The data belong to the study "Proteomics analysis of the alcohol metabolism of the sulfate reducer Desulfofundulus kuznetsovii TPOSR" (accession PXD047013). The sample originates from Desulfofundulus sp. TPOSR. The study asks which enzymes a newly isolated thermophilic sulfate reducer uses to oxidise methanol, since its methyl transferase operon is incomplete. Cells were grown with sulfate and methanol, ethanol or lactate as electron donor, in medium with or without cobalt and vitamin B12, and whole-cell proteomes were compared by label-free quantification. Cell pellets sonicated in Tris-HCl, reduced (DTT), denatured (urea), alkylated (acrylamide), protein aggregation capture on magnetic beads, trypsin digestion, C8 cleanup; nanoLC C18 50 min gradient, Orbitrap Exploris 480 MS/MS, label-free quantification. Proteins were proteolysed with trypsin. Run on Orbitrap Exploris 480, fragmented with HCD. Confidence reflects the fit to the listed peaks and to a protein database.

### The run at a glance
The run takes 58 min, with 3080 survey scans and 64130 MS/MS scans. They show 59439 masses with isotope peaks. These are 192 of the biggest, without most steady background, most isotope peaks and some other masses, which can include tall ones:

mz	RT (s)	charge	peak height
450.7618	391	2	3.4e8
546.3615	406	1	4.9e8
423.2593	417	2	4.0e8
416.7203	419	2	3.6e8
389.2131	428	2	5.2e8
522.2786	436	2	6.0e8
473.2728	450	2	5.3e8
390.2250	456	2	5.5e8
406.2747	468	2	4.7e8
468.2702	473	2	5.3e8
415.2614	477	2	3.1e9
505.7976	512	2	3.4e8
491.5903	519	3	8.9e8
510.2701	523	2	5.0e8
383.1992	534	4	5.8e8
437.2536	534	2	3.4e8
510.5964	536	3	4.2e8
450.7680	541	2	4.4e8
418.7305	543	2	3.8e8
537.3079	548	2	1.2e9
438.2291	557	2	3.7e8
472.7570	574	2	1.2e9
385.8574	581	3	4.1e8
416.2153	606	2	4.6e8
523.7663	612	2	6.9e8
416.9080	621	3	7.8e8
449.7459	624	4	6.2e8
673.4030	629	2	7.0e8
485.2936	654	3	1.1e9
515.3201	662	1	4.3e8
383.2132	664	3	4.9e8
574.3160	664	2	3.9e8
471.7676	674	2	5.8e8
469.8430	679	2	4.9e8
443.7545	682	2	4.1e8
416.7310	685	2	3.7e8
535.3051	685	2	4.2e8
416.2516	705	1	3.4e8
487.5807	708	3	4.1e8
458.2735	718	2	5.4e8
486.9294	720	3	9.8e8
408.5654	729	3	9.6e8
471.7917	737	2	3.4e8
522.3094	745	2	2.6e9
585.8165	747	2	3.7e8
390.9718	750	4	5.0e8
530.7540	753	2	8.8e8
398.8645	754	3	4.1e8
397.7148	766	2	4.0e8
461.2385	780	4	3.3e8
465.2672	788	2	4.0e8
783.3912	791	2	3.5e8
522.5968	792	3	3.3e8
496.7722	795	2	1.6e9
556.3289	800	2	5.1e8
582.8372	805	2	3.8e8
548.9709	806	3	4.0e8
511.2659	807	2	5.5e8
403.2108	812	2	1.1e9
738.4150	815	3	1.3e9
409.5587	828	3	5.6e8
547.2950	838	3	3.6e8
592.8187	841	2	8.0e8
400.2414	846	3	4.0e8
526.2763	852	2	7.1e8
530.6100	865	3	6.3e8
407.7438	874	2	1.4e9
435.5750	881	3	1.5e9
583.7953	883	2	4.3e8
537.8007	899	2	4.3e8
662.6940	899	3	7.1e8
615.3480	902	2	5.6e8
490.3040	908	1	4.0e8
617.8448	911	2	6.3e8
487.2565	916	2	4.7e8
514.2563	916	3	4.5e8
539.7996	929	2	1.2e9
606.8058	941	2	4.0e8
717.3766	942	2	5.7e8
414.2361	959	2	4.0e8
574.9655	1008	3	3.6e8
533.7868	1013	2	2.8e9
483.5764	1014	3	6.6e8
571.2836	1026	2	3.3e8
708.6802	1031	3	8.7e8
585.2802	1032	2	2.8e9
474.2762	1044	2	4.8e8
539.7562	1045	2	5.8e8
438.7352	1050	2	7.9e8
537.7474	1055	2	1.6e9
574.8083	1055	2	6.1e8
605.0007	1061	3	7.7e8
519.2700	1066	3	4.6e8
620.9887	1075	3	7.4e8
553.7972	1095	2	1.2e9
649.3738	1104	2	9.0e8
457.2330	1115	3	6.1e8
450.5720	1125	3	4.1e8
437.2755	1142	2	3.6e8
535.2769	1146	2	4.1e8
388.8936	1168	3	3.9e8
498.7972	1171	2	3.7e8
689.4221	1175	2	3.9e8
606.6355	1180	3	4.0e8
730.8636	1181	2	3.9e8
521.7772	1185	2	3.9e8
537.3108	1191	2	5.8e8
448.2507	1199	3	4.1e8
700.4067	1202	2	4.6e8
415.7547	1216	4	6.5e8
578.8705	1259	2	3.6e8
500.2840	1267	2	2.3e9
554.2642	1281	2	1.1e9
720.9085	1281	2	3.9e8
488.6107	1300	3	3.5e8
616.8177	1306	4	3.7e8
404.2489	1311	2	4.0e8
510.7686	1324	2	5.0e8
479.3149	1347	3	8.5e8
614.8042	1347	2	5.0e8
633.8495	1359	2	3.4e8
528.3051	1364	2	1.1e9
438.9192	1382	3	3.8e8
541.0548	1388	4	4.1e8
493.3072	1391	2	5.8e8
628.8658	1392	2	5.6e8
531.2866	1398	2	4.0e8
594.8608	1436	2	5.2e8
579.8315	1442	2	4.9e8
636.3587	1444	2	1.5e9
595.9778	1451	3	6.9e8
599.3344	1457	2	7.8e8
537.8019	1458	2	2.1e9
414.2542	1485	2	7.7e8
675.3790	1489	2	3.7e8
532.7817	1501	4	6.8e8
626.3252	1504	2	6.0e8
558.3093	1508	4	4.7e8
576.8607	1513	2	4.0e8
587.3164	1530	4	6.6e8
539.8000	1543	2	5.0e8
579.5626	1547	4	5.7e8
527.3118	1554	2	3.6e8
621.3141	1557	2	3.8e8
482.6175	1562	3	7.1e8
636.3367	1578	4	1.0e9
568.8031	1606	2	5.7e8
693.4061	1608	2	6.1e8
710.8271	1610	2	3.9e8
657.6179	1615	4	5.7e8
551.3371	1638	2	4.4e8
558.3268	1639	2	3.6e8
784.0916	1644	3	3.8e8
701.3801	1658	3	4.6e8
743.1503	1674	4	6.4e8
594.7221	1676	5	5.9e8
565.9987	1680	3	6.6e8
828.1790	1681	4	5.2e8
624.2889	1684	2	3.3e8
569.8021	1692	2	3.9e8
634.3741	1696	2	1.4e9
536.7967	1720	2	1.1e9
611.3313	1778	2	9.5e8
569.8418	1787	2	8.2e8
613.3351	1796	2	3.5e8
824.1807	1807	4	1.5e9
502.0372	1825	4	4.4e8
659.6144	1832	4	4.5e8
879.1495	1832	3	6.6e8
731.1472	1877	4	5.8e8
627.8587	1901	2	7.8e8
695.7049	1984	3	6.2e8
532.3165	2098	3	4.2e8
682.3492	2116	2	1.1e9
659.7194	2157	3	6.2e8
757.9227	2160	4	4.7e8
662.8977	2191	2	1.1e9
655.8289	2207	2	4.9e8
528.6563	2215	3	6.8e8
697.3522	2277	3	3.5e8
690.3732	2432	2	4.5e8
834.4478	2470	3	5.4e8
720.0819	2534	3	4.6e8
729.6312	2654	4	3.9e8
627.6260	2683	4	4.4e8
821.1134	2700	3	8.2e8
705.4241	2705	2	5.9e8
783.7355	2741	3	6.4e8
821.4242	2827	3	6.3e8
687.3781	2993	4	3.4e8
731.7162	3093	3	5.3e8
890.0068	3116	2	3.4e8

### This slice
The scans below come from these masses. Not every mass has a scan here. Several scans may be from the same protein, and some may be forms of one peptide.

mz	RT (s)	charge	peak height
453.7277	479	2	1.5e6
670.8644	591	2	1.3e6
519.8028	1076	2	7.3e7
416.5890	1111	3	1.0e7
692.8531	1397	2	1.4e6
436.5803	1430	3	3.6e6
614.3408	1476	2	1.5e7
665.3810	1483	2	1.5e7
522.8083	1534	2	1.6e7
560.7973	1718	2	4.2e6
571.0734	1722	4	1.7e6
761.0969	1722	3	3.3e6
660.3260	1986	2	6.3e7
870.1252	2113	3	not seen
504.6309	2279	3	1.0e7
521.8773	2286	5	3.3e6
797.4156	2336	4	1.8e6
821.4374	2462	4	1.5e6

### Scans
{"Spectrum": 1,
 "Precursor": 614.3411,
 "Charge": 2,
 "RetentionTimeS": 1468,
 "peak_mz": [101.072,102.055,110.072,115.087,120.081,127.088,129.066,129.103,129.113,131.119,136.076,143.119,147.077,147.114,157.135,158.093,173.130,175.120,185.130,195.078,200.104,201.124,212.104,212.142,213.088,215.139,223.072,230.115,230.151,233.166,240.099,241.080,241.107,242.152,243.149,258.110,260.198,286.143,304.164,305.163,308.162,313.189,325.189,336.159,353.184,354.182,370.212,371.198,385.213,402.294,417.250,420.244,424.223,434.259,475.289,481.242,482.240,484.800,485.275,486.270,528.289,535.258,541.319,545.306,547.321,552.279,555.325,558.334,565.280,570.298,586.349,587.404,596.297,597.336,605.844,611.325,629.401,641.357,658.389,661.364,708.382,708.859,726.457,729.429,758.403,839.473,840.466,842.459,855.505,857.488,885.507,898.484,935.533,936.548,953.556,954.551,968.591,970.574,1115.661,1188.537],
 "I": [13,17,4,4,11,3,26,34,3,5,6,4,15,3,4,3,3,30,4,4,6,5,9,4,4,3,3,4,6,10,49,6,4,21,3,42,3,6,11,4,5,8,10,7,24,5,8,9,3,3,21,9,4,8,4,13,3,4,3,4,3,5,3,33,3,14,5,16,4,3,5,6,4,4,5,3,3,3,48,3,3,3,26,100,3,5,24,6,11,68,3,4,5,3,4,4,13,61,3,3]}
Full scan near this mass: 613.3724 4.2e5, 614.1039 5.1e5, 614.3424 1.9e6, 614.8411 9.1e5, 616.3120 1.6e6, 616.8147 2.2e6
Suggested sequence: EQLQALQLER
Match confidence: 99%
Assigned peaks: y1 = 175.120; y2 = 304.164; y3 = 417.250; y4 = 545.306; y5 = 658.389; y6 = 729.429; y7 = 857.488; y8 = 970.574; b2 = 258.110; b3 = 371.198; b5 = 570.298; y1-NH3 = 158.093; y5-NH3 = 641.357; y7-H2O = 839.473; y7-NH3 = 840.466; y7-H2O^2+ = 420.244; y8-NH3 = 953.556; b2-H2O = 240.099; b2-NH3 = 241.080; b3-H2O = 353.184; b4-H2O = 481.242; b5-H2O = 552.279; a1 = 102.055; a2 = 230.115; int. AL-CO = 157.135; int. AL = 185.130; int. QA = 200.104; int. QL = 242.152; int. LQA = 313.189; int. QLQ = 370.212; imm Q = 101.072; imm R = 129.113; y8-NH3 iso1 = 954.551

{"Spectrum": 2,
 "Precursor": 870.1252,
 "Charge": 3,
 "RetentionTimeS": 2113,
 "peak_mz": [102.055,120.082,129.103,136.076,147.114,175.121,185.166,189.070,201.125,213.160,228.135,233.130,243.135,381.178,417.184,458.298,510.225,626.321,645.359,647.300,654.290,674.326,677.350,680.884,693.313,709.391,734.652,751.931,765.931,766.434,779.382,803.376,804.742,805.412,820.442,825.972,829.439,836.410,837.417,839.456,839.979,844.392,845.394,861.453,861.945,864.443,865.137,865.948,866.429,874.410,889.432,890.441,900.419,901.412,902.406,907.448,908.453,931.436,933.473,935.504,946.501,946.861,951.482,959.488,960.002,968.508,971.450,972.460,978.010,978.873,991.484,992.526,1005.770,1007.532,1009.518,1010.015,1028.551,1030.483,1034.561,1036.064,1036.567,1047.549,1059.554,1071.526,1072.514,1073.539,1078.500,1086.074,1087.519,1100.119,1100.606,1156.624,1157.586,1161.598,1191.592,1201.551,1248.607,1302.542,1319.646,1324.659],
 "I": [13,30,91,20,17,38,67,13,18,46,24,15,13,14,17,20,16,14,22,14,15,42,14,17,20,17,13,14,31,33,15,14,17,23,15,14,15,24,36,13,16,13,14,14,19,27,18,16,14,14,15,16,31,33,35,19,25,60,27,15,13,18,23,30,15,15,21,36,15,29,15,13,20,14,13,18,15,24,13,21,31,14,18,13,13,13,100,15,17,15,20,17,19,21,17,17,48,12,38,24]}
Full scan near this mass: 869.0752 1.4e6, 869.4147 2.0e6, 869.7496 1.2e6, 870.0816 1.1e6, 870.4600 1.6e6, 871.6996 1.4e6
Suggested sequence: MGLDFKKMPLKAGIFGAEPWSER
Match confidence: 99%
Assigned peaks: y1 = 175.121; y5 = 674.326; y6 = 803.376; y7 = 874.410; y8 = 931.436; y9 = 1078.500; y10 = 1191.592; y11 = 1248.607; y12 = 1319.646; y15^2+ = 829.439; b2 = 189.070; b4 = 417.184; b7 = 820.442; b8 = 951.482; b10 = 1161.598; b11^2+ = 645.359; b12^2+ = 680.884; b13^2+ = 709.391; b14^2+ = 765.931; b15^2+ = 839.456; b8-H2O = 933.473; b18-NH3^2+ = 959.488; b19-H2O^2+ = 1007.532; p-NH3^3+ = 864.443; imm E = 102.055; imm F = 120.082; b14^2+ iso1 = 766.434

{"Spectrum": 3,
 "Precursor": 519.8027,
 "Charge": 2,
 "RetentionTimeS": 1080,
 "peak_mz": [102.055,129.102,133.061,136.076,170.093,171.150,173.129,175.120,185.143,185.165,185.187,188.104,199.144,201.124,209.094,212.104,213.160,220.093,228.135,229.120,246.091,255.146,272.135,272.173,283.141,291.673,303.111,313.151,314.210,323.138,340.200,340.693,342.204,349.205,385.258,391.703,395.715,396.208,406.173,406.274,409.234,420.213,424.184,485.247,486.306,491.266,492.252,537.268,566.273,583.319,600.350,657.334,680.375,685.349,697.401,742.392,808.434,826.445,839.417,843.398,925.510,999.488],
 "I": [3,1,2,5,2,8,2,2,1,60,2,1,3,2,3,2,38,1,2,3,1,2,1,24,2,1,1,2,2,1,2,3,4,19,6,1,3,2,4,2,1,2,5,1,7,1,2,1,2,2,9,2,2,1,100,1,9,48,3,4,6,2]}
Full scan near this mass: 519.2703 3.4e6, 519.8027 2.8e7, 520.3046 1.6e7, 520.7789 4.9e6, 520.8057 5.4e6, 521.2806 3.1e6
Suggested sequence: LVEPNTIPR
Match confidence: 99%
Assigned peaks: y1 = 175.120; y2 = 272.173; y3 = 385.258; y4 = 486.306; y5 = 600.350; y6 = 697.401; y6^2+ = 349.205; y7 = 826.445; y8 = 925.510; b2 = 213.160; b3 = 342.204; y2-NH3 = 255.146; y5-NH3 = 583.319; y5-H2O^2+ = 291.673; y6-NH3 = 680.375; y6-H2O^2+ = 340.200; y6-NH3^2+ = 340.693; y7-H2O = 808.434; a2 = 185.165; a3 = 314.210; int. VE-CO = 201.124; int. PN = 212.104; int. VE = 229.120; int. PNT = 313.151; imm E = 102.055
Further peaks fit a co-eluting peptide: VVINMGVGEATHNSK, charge 3, m/z 519.27; its peaks: b2 = 199.144; y4 = 485.247; y6 = 657.334; y8 = 843.398; y10 = 999.488

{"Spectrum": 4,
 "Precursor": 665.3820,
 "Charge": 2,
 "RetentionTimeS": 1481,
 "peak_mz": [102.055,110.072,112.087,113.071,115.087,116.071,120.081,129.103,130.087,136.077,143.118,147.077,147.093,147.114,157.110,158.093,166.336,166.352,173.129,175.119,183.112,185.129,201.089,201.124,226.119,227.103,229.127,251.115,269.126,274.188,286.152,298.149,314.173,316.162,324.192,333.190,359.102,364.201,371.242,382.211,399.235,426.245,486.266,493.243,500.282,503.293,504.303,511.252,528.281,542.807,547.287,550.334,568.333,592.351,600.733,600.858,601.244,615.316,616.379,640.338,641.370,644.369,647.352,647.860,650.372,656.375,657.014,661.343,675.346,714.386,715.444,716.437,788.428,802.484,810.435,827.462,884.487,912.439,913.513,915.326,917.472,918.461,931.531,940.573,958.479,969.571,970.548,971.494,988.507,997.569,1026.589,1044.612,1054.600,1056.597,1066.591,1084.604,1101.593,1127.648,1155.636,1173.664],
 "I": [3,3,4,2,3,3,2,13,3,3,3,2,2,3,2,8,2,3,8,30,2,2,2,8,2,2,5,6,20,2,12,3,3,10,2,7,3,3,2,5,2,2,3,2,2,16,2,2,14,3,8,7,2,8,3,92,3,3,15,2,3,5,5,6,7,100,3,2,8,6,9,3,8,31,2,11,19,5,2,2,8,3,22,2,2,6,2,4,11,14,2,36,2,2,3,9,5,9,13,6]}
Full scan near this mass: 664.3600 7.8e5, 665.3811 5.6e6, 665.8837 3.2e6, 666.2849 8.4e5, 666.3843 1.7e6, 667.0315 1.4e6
Suggested sequence: ERIESVLGISAR
Match confidence: 99%
Assigned peaks: y1 = 175.119; y3 = 333.190; y5 = 503.293; y6 = 616.379; y7 = 715.444; y8 = 802.484; y9 = 931.531; y10 = 1044.612; y11^2+ = 600.858; b2 = 286.152; b3 = 399.235; b4 = 528.281; b5 = 615.316; b6 = 714.386; b7 = 827.462; b8 = 884.487; b9 = 997.569; b10 = 1084.604; b10^2+ = 542.807; b11 = 1155.636; y1-H2O = 157.110; y1-NH3 = 158.093; y2-NH3 = 229.127; y3-NH3 = 316.162; y5-NH3 = 486.266; y9-H2O = 913.513; y10-H2O = 1026.589; y11-NH3^2+ = 592.351; b2-NH3 = 269.126; b3-NH3 = 382.211; b4-NH3 = 511.252; b7-NH3 = 810.435; b10-H2O = 1066.591; a1 = 102.055; a3 = 371.242; a4 = 500.282; a9 = 969.571; a11 = 1127.648; p-H2O^2+ = 656.375; int. IS-CO = 173.129; int. IS-H2O = 183.112; int. IS = 201.124; imm R-NH3 = 112.087
Further peaks fit a co-eluting peptide: EVLAEIQGSEVR, charge 2, m/z 665.36; its peaks: y2 = 274.188; y5 = 547.287; y6 = 675.346; y7 = 788.428; y8 = 917.472; y9 = 988.507; y10 = 1101.593

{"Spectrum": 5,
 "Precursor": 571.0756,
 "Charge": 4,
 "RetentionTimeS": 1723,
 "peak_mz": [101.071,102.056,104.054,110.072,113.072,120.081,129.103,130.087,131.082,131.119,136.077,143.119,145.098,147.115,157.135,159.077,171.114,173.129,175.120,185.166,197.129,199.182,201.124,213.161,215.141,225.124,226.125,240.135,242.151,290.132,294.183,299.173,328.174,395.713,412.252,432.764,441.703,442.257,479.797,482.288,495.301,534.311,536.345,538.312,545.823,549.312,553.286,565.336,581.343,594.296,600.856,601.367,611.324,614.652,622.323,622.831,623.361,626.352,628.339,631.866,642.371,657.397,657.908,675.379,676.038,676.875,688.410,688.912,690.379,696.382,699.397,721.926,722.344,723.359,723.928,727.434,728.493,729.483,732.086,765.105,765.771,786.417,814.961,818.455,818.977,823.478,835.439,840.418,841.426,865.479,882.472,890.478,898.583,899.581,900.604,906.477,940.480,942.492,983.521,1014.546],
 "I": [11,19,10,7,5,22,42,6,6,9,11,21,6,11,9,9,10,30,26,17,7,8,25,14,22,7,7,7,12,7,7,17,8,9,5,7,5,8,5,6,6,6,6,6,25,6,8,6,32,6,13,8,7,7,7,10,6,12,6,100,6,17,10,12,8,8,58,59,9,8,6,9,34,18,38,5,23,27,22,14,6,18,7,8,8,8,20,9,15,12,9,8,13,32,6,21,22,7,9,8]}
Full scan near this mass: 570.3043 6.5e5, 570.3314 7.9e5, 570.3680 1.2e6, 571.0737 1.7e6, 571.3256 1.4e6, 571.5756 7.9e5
Suggested sequence: ILHDDQLAITATTVRVPVYR
Match confidence: 99%
Assigned peaks: y1 = 175.120; y4 = 534.311; y8^2+ = 495.301; y9^2+ = 545.823; y10^2+ = 581.343; y11^2+ = 631.866; y12^2+ = 688.410; y13^2+ = 723.928; b4^2+ = 240.135; b5 = 594.296; b6 = 722.344; b7 = 835.439; b8 = 906.477; y11-NH3^2+ = 623.361; b16-H2O^2+ = 865.479; a2 = 199.182; imm Q = 101.071; imm H = 110.072; imm Y = 136.077; y12^2+ iso1 = 688.912

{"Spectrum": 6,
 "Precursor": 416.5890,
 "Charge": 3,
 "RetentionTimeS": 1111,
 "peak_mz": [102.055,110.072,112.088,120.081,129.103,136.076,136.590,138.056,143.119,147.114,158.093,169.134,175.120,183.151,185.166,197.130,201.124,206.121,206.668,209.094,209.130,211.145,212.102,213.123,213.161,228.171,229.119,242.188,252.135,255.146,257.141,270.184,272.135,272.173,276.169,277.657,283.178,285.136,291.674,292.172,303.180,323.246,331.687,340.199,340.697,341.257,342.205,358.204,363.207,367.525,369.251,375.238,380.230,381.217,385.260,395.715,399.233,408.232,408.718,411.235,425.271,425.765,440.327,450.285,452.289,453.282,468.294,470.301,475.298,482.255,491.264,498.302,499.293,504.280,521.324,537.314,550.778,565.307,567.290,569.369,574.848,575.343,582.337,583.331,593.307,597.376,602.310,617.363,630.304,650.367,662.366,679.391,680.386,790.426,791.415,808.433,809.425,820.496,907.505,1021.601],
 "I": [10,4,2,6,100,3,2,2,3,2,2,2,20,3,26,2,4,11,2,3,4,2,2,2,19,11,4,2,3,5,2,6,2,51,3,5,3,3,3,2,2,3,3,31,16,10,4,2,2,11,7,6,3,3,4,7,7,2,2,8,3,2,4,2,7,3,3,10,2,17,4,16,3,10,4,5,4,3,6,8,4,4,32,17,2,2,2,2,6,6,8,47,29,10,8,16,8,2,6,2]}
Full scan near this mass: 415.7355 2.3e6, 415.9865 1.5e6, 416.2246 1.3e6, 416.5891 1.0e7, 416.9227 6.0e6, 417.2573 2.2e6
Relative to scan 3, the neutral mass is about 209.15 Da heavier. Shared peaks include that scan's y1, y2 and y3.
Suggested sequence: VKLVEPNT(-h2o)IPR
Match confidence: 90%
Assigned peaks: y1 = 175.120; y2 = 272.173; y2^2+ = 136.590; y3 = 385.260; y4 = 468.294; y5 = 582.337; y5^2+ = 291.674; y6 = 679.391; y6^2+ = 340.199; y7 = 808.433; y8 = 907.505; y10^2+ = 574.848; b2 = 228.171; b3 = 341.257; b4 = 440.327; b5 = 569.369; y1-NH3 = 158.093; y2-NH3 = 255.146; y4-H2O = 450.285; y5-NH3 = 565.307; y6-NH3 = 662.366; y6-NH3^2+ = 331.687; y7-H2O = 790.426; y7-NH3 = 791.415; y7-H2O^2+ = 395.715; b2-NH3 = 211.145; b3-H2O = 323.246; int. LVE = 342.205; int. KLVE = 470.301; imm E = 102.055; imm R-NH3 = 112.088

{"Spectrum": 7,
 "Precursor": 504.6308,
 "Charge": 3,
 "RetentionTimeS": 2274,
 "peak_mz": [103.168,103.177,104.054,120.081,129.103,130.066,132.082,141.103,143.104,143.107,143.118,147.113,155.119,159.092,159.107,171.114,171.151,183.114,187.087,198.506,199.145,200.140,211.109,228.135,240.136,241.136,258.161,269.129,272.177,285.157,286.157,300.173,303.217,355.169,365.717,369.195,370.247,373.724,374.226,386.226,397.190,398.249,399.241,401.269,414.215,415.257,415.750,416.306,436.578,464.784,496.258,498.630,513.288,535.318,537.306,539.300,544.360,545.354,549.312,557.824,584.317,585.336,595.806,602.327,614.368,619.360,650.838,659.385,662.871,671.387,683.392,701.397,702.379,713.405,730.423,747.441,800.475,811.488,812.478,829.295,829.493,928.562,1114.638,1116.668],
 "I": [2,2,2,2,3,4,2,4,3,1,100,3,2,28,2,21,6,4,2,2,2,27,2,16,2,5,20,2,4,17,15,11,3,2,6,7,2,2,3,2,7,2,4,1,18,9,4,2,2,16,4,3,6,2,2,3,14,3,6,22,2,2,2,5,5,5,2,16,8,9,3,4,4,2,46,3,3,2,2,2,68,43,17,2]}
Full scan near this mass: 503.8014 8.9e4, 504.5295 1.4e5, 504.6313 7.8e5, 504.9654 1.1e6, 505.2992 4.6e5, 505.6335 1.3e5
Suggested sequence: GLNLWVVADQLRK
Match confidence: 99%
Assigned peaks: y1 = 147.113; y2 = 303.217; y3 = 416.306; y4 = 544.360; y5 = 659.385; y6 = 730.423; y6^2+ = 365.717; y7 = 829.493; y8 = 928.562; y8^2+ = 464.784; y9 = 1114.638; y9^2+ = 557.824; y10^2+ = 614.368; y11^2+ = 671.387; b2 = 171.114; b3 = 285.157; b5 = 584.317; b6 = 683.392; y1-H2O = 129.103; y3-NH3^2+ = 200.140; y6-NH3 = 713.405; y7-H2O = 811.488; y9-NH3^2+ = 549.312; y11-NH3^2+ = 662.871; a2 = 143.118; p-H2O^3+ = 498.630; int. VV-CO = 171.151; int. VV = 199.145; int. LN = 228.135; int. WV-CO = 258.161; int. LW-CO = 272.177; int. WV = 286.157; int. LW = 300.173; int. LWV = 399.241; int. NLW = 414.215; int. NLWV = 513.288; imm W = 159.092

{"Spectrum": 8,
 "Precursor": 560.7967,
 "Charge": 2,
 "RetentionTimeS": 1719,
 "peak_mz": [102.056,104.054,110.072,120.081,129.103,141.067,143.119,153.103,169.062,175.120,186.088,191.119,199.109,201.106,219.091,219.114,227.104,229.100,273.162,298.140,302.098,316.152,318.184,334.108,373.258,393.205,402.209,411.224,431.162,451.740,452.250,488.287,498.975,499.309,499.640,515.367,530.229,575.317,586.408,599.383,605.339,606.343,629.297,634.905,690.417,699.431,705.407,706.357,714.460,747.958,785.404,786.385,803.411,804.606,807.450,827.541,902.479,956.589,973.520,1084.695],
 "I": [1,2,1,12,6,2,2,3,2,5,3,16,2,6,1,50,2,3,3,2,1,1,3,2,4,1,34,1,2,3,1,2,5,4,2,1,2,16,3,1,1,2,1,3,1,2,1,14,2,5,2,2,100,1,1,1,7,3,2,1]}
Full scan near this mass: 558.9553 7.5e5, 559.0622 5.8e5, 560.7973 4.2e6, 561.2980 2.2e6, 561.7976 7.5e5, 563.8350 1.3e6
Suggested sequence: FAVPMSDVVR
Match confidence: 99%
Assigned peaks: y1 = 175.120; y3 = 373.258; y4 = 488.287; y5 = 575.317; y6 = 706.357; y7 = 803.411; y7^2+ = 402.209; y8 = 902.479; y8^2+ = 451.740; y9 = 973.520; b2 = 219.114; b3 = 318.184; y7-H2O = 785.404; y7-NH3 = 786.385; y7-H2O^2+ = 393.205; b2-H2O = 201.106; a2 = 191.119; int. PM = 229.100; int. MSD = 334.108; int. PMSD = 431.162; int. PMSDV = 530.229; int. PMSDVV = 629.297; imm M = 104.054; imm F = 120.081

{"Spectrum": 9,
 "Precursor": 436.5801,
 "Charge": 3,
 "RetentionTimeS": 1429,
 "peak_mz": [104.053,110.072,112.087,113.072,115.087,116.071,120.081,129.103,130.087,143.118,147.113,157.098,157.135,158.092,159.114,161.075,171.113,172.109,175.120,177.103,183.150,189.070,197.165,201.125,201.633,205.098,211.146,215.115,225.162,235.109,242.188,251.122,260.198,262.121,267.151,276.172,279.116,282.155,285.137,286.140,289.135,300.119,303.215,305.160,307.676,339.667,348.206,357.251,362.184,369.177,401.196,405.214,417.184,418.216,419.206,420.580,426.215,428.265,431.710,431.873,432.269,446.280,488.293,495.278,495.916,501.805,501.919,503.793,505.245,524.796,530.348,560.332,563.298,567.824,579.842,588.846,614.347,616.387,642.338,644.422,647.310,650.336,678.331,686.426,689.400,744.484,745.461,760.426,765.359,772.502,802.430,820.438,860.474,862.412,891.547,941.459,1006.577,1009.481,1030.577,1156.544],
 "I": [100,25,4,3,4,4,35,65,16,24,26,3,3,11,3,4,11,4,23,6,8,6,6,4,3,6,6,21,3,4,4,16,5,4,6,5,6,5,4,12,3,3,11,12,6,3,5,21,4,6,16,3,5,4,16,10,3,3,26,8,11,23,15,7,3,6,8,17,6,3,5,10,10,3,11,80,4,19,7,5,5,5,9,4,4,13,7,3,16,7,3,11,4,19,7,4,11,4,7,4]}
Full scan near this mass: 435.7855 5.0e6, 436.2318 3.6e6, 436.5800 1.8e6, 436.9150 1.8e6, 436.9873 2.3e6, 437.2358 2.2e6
Against scan 2, the neutral mass is about 1300.64 Da lighter. Recurring here: that scan's b2, b4 and b7.
Suggested sequence: MGLDFKKMPLK
Match confidence: 99%
Assigned peaks: y1 = 147.113; y2 = 260.198; y3 = 357.251; y4 = 488.293; y5 = 616.387; y6 = 744.484; y7 = 891.547; y7^2+ = 446.280; y8 = 1006.577; y8^2+ = 503.793; y9^2+ = 560.332; y10^2+ = 588.846; b2 = 189.070; b4 = 417.184; b7 = 820.438; y1-H2O = 129.103; y1-NH3 = 130.087; y2-H2O = 242.188; y8-NH3^2+ = 495.278; y10-H2O^2+ = 579.842; b7-H2O = 802.430; a2 = 161.075; int. GL-CO = 143.118; int. GL = 171.113; int. PL-CO = 183.150; int. PL = 211.146; int. FK = 276.172; int. GLD = 286.140; imm M = 104.053; imm F = 120.081

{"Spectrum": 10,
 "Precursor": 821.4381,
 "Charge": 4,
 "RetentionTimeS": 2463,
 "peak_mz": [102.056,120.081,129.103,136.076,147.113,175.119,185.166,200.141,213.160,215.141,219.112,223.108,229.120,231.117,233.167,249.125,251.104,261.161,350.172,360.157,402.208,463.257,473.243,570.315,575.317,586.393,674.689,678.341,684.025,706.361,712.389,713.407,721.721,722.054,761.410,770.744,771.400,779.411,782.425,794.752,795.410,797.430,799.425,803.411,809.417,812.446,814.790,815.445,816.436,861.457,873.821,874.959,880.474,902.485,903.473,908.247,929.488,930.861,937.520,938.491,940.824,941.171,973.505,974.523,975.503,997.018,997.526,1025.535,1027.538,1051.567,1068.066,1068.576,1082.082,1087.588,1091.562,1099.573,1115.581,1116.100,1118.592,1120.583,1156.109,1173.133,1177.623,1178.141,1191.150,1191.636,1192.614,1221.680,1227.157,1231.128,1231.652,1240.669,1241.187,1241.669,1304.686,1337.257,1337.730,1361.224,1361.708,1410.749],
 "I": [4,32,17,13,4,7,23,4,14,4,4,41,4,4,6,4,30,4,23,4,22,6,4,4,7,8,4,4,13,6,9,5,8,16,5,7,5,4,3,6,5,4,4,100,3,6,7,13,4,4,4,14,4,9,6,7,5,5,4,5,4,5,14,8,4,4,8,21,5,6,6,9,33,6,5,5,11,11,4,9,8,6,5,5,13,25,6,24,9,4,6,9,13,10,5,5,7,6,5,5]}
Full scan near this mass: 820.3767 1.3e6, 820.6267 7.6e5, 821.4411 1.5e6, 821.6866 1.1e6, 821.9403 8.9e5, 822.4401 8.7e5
Compared with scan 8, this peptide measures about 2162.14 Da heavier. Shared peaks include scan 8's y1, y5, y6, y7, y7^2+, y8 and y9.
Suggested sequence: RLPFTTKQDLRDNYPFGLFAVPMSDVVR
Match confidence: 90%
Assigned peaks: y1 = 175.119; y5 = 575.317; y6 = 706.361; y7 = 803.411; y7^2+ = 402.208; y8 = 902.485; y9 = 973.505; y10 = 1120.583; b9 = 1087.588; b14^2+ = 874.959; b16^2+ = 997.018; b17^2+ = 1025.535; b17^3+ = 684.025; b18^2+ = 1082.082; b18^3+ = 721.721; b19^3+ = 770.744; b21^2+ = 1240.669; b23^3+ = 903.473; b21-H2O^2+ = 1231.652; int. FTT = 350.172; imm F = 120.081; imm Y = 136.076; b18^3+ iso1 = 722.054; b16^2+ iso1 = 997.526

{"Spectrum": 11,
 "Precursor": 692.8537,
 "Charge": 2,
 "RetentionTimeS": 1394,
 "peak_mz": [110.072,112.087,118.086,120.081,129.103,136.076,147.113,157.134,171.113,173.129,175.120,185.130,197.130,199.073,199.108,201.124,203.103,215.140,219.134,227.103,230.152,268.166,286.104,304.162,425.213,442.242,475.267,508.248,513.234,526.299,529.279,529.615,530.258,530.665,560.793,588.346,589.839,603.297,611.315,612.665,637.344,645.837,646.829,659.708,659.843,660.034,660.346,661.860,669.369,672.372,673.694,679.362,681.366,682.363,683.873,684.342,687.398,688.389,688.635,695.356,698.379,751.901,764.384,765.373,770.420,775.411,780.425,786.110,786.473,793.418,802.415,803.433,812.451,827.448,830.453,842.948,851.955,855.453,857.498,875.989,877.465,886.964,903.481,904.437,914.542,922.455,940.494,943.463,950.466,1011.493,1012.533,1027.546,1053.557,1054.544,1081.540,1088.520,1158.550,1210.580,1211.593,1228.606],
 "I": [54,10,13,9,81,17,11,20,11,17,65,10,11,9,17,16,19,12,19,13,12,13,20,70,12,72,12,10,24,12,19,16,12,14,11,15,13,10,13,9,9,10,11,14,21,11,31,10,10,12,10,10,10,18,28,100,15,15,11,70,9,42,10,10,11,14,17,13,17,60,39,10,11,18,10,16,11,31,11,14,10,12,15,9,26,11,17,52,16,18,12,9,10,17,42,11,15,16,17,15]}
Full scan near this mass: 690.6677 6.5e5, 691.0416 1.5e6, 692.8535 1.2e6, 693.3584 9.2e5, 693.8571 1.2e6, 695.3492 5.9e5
Suggested sequence: RLGDVAGWPEER
Match confidence: 99%
Assigned peaks: y1 = 175.120; y2 = 304.162; y4 = 530.258; y8 = 943.463; y11 = 1228.606; b4 = 442.242; b7 = 669.369; b8 = 855.453; b10 = 1081.540; b11 = 1210.580; y4-NH3 = 513.234; b4-NH3 = 425.213; a10 = 1053.557; p-NH3^2+ = 684.342; imm R-NH3 = 112.087; b11 iso1 = 1211.593

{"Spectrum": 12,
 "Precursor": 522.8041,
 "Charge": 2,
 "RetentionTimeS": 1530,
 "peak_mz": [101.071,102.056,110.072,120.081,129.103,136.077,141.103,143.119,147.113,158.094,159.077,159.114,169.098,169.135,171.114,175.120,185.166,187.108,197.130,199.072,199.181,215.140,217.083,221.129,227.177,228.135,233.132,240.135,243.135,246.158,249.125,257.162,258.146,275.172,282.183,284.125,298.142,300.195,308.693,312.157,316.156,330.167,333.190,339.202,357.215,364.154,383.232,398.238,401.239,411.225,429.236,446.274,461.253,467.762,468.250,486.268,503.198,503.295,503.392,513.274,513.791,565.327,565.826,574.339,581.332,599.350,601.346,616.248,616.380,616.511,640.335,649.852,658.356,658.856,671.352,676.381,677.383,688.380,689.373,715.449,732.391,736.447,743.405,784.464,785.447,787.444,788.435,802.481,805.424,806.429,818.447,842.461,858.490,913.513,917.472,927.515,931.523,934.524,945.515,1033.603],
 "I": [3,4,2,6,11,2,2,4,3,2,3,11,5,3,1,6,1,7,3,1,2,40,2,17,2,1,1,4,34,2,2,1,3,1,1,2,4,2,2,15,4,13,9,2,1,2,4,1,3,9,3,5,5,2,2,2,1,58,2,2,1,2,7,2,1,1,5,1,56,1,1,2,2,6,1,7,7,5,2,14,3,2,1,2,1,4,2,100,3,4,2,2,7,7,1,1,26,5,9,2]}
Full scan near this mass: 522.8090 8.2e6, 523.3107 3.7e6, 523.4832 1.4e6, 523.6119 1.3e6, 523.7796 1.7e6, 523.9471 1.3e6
Compared with scan 4, this peptide measures about 285.16 Da lighter. Shared peaks include scan 4's y1, y3, y5, y6, y7, y8 and y9. Shifted by that mass: scan 4's b5 to 330.167 (b3 here), b6 to 429.236 (b4 here).
Suggested sequence: IESVLGISAR
Match confidence: 90%
Assigned peaks: y1 = 175.120; y2 = 246.158; y3 = 333.190; y4 = 446.274; y5 = 503.295; y6 = 616.380; y6^2+ = 308.693; y7 = 715.449; y8 = 802.481; y9 = 931.523; b2 = 243.135; b3 = 330.167; b4 = 429.236; y1-NH3 = 158.094; y5-NH3 = 486.268; y8-H2O = 784.464; y8-NH3 = 785.447; y9-H2O = 913.513; b3-H2O = 312.157; b4-H2O = 411.225; b6-H2O = 581.332; a2 = 215.140; a4 = 401.239; int. LG-CO = 143.119; int. SA = 159.077; int. SV-CO = 159.114; int. SV-H2O = 169.098; int. LG = 171.114; int. SV = 187.108; int. ES-H2O = 199.072; int. ES = 217.083; int. GIS-H2O = 240.135; int. GIS = 258.146; int. SVL-H2O = 282.183; int. SVL = 300.195; int. SVLG = 357.215; imm E = 102.056

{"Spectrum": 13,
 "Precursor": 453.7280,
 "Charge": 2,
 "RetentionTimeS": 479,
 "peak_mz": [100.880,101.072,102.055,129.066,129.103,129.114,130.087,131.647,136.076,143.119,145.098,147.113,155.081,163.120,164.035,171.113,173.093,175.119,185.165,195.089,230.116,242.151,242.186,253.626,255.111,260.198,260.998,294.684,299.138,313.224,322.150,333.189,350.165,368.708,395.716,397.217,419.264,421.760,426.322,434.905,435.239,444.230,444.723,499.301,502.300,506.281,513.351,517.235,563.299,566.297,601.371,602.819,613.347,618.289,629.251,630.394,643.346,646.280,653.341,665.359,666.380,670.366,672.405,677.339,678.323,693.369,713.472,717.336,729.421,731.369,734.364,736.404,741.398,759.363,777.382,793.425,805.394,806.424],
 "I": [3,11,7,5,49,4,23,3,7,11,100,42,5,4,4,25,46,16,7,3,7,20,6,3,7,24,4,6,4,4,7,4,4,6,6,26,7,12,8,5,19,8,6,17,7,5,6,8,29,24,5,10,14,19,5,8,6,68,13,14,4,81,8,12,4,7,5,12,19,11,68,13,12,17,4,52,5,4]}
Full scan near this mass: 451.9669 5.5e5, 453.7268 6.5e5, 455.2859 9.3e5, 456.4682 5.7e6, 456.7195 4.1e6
Suggested sequence: TAGNGALM(ox)R
Match confidence: 99%
Assigned peaks: y1 = 175.119; y2 = 322.150; y3 = 435.239; y4 = 506.281; y5 = 563.299; y6 = 677.339; y7 = 734.364; y8 = 805.394; b2 = 173.093; b3 = 230.116; y5-CH4SO = 499.301; y6-CH4SO = 613.347; y7-CH4SO = 670.366; y7-NH3 = 717.336; y8-CH4SO = 741.398; b2-H2O = 155.081; a2 = 145.098; p-H2O^2+ = 444.723; int. GAL = 242.151; imm R = 129.114

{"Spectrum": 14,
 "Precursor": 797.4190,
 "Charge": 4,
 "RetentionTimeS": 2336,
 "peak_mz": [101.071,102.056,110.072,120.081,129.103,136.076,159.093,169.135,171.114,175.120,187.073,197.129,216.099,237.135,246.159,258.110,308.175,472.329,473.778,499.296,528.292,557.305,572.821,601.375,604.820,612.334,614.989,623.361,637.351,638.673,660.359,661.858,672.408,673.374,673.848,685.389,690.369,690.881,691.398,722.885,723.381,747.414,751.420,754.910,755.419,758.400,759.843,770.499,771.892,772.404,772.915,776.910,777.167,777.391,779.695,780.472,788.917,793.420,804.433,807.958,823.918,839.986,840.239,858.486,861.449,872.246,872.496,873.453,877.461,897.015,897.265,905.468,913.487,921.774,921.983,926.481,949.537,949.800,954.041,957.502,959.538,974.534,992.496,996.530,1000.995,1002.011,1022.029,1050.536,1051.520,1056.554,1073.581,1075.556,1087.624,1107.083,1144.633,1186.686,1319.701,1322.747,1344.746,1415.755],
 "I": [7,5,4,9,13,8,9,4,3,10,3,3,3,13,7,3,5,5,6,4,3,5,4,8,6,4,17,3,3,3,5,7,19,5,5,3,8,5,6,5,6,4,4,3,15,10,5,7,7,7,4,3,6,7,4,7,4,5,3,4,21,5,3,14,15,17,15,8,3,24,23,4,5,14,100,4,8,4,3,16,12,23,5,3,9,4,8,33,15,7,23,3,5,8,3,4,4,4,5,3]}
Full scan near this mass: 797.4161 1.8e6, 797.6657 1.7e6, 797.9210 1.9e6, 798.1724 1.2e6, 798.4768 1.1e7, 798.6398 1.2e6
Suggested sequence: VHASSGTTGKPTVVGYTQNDINTWAELIAR
Match confidence: 90%
Assigned peaks: y1 = 175.120; y2 = 246.159; y4 = 472.329; y5 = 601.375; y6 = 672.408; y7 = 858.486; y8 = 959.538; y9 = 1073.581; y10 = 1186.686; y12 = 1415.755; y13^2+ = 772.404; b2 = 237.135; b3 = 308.175; b10 = 926.481; b13^2+ = 612.334; b14^2+ = 661.858; b15^2+ = 690.369; b16^2+ = 771.892; b20^2+ = 1000.995; y9-NH3 = 1056.554; y9-H2O^2+ = 528.292; b18-H2O^2+ = 877.461; b20-NH3^2+ = 992.496; imm Q = 101.071; imm E = 102.056; imm H = 110.072; imm Y = 136.076; imm W = 159.093

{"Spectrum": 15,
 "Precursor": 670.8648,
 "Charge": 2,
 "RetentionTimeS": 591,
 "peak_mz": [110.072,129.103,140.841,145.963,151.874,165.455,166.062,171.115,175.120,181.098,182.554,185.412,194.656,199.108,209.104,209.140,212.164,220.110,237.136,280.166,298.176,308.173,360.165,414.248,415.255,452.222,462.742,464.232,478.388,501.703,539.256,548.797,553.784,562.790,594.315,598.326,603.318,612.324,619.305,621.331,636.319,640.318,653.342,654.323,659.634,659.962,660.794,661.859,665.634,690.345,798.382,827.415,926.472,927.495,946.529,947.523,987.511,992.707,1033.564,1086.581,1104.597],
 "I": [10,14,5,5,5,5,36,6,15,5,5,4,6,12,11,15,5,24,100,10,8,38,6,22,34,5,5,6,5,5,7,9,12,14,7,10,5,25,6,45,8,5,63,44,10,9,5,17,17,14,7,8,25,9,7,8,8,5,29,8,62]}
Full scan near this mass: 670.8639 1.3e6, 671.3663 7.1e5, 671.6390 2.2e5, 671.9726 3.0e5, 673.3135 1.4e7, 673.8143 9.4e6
Relative to scan 14, the neutral mass is about 1845.93 Da lighter. Recurring here: scan 14's b2, b3, b10 and b13^2+.
Suggested sequence: VHASSGTTGKPTVV
Match confidence: 99%
Assigned peaks: y4 = 415.255; y10 = 946.529; y11 = 1033.564; y12 = 1104.597; y13^2+ = 621.331; b2 = 237.136; b3 = 308.173; b6 = 539.256; b9 = 798.382; b10 = 926.472; b12^2+ = 562.790; b13^2+ = 612.324; y12-H2O = 1086.581; b5-H2O = 464.232; b12-H2O^2+ = 553.784; b13-H2O^2+ = 603.318; a2 = 209.140; p-H2O^2+ = 661.859; int. PT-CO = 171.115; int. PT-H2O = 181.098; int. PT = 199.108; int. HA = 209.104; int. PTV-H2O = 280.166; int. PTV = 298.176; imm H = 110.072

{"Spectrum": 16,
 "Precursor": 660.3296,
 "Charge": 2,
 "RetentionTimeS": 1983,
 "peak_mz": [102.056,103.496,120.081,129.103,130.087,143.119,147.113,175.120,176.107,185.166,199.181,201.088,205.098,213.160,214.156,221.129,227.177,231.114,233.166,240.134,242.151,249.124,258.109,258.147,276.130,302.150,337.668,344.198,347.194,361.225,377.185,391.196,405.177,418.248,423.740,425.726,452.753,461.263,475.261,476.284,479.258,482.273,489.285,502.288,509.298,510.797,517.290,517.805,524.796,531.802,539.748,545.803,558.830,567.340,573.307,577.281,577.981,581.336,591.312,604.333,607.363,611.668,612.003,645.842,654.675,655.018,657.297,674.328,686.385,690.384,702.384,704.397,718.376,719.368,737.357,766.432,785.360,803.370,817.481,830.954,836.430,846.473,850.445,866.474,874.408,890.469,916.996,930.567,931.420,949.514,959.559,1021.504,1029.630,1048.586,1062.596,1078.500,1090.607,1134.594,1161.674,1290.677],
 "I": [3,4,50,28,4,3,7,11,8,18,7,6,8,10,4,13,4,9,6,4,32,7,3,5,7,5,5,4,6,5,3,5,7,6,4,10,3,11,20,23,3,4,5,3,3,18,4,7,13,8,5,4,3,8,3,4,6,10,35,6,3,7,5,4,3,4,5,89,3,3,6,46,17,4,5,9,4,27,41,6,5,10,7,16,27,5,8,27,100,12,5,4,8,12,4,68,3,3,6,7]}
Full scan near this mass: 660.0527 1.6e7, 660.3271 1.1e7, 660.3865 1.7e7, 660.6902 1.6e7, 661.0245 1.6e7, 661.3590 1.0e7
Compared with scan 2, the neutral mass is about 1288.71 Da lighter. The peaks in common include that scan's y1, y5, y6, y7 and y9.
Suggested sequence: AGIFGAEPWSER
Match confidence: 90%
Assigned peaks: y1 = 175.120; y3 = 391.196; y4 = 577.281; y5 = 674.328; y6 = 803.370; y7 = 874.408; y9 = 1078.500; y9^2+ = 539.748; b3 = 242.151; y5-NH3 = 657.297; y6-H2O = 785.360; a3 = 214.156; int. GAE = 258.109; int. FGAE = 405.177; imm E = 102.056; imm F = 120.081
Further peaks fit a co-eluting peptide: FTAEKIAEMLKNSGIAEK, charge 3, m/z 660.69; its peaks: y1 = 147.113; b2 = 249.124; y3 = 347.194; y6 = 604.333; b6 = 690.384; y7 = 718.376; y8 = 846.473; b8 = 890.469; y9 = 959.559; b9 = 1021.504; b10 = 1134.594; y12 = 1290.677

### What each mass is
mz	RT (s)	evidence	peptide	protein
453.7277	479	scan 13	TAGNGALM(ox)R	ADP-ribosyl-[dinitrogen reductase] hydrolase (A0A1M6JF77)
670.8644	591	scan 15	VHASSGTTGKPTVV	Phenylacetate-coenzyme A ligase (A0A1M6KRF4)
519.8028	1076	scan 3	LVEPNTIPR	Phenylacetate-coenzyme A ligase (A0A1M6KRF4)
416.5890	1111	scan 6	VKLVEPNT(-h2o)IPR	Phenylacetate-coenzyme A ligase (A0A1M6KRF4)
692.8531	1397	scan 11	RLGDVAGWPEER	ADP-ribosyl-[dinitrogen reductase] hydrolase (A0A1M6JF77)
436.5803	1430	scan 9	MGLDFKKMPLK	a variant or close relative of Phenylacetate-coenzyme A ligase (A0A1M6KRF4)
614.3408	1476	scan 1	EQLQALQLER	a variant or close relative of Phenylacetate-coenzyme A ligase (A0A1M6KRF4)
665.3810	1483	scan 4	ERIESVLGISAR	Phenylacetate-coenzyme A ligase (A0A1M6KRF4)
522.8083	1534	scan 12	IESVLGISAR	Phenylacetate-coenzyme A ligase (A0A1M6KRF4)
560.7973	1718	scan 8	FAVPMSDVVR	Phenylacetate-coenzyme A ligase (A0A1M6KRF4)
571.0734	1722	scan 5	ILHDDQLAITATTVRVPVYR	asd
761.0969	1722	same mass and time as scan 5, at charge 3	ILHDDQLAITATTVRVPVYR	asd
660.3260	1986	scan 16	AGIFGAEPWSER	Phenylacetate-coenzyme A ligase (A0A1M6KRF4)
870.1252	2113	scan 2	MGLDFKKMPLKAGIFGAEPWSER	a variant or close relative of Phenylacetate-coenzyme A ligase (A0A1M6KRF4)
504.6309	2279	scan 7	GLNLWVVADQLRK	asd
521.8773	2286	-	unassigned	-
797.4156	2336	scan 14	VHASSGTTGKPTVVGYTQNDINTWAELIAR	Phenylacetate-coenzyme A ligase (A0A1M6KRF4)
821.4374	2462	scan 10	RLPFTTKQDLRDNYPFGLFAVPMSDVVR	Phenylacetate-coenzyme A ligase (A0A1M6KRF4)

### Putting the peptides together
- Scans 1, 2, 3, 4, 6, 8, 9, 10, 12, 14, 15 and 16: 12 peptides of Phenylacetate-coenzyme A ligase (SAMN02745219_02953, A0A1M6KRF4, Desulfofundulus thermosubterraneus) or of its close relatives.
- Scans 5 and 7: 2 peptides of Aspartate-semialdehyde dehydrogenase (asd, A0A1M6B6U7, Desulfofundulus thermosubterraneus). These scans cover residues 218-237 and 303-315 of its 338 residues.
- Scans 11 and 13: 2 peptides of ADP-ribosyl-[dinitrogen reductase] hydrolase (SAMN02745219_02598, A0A1M6JF77, Desulfofundulus thermosubterraneus). These scans cover residues 127-135 and 216-227 of its 316 residues.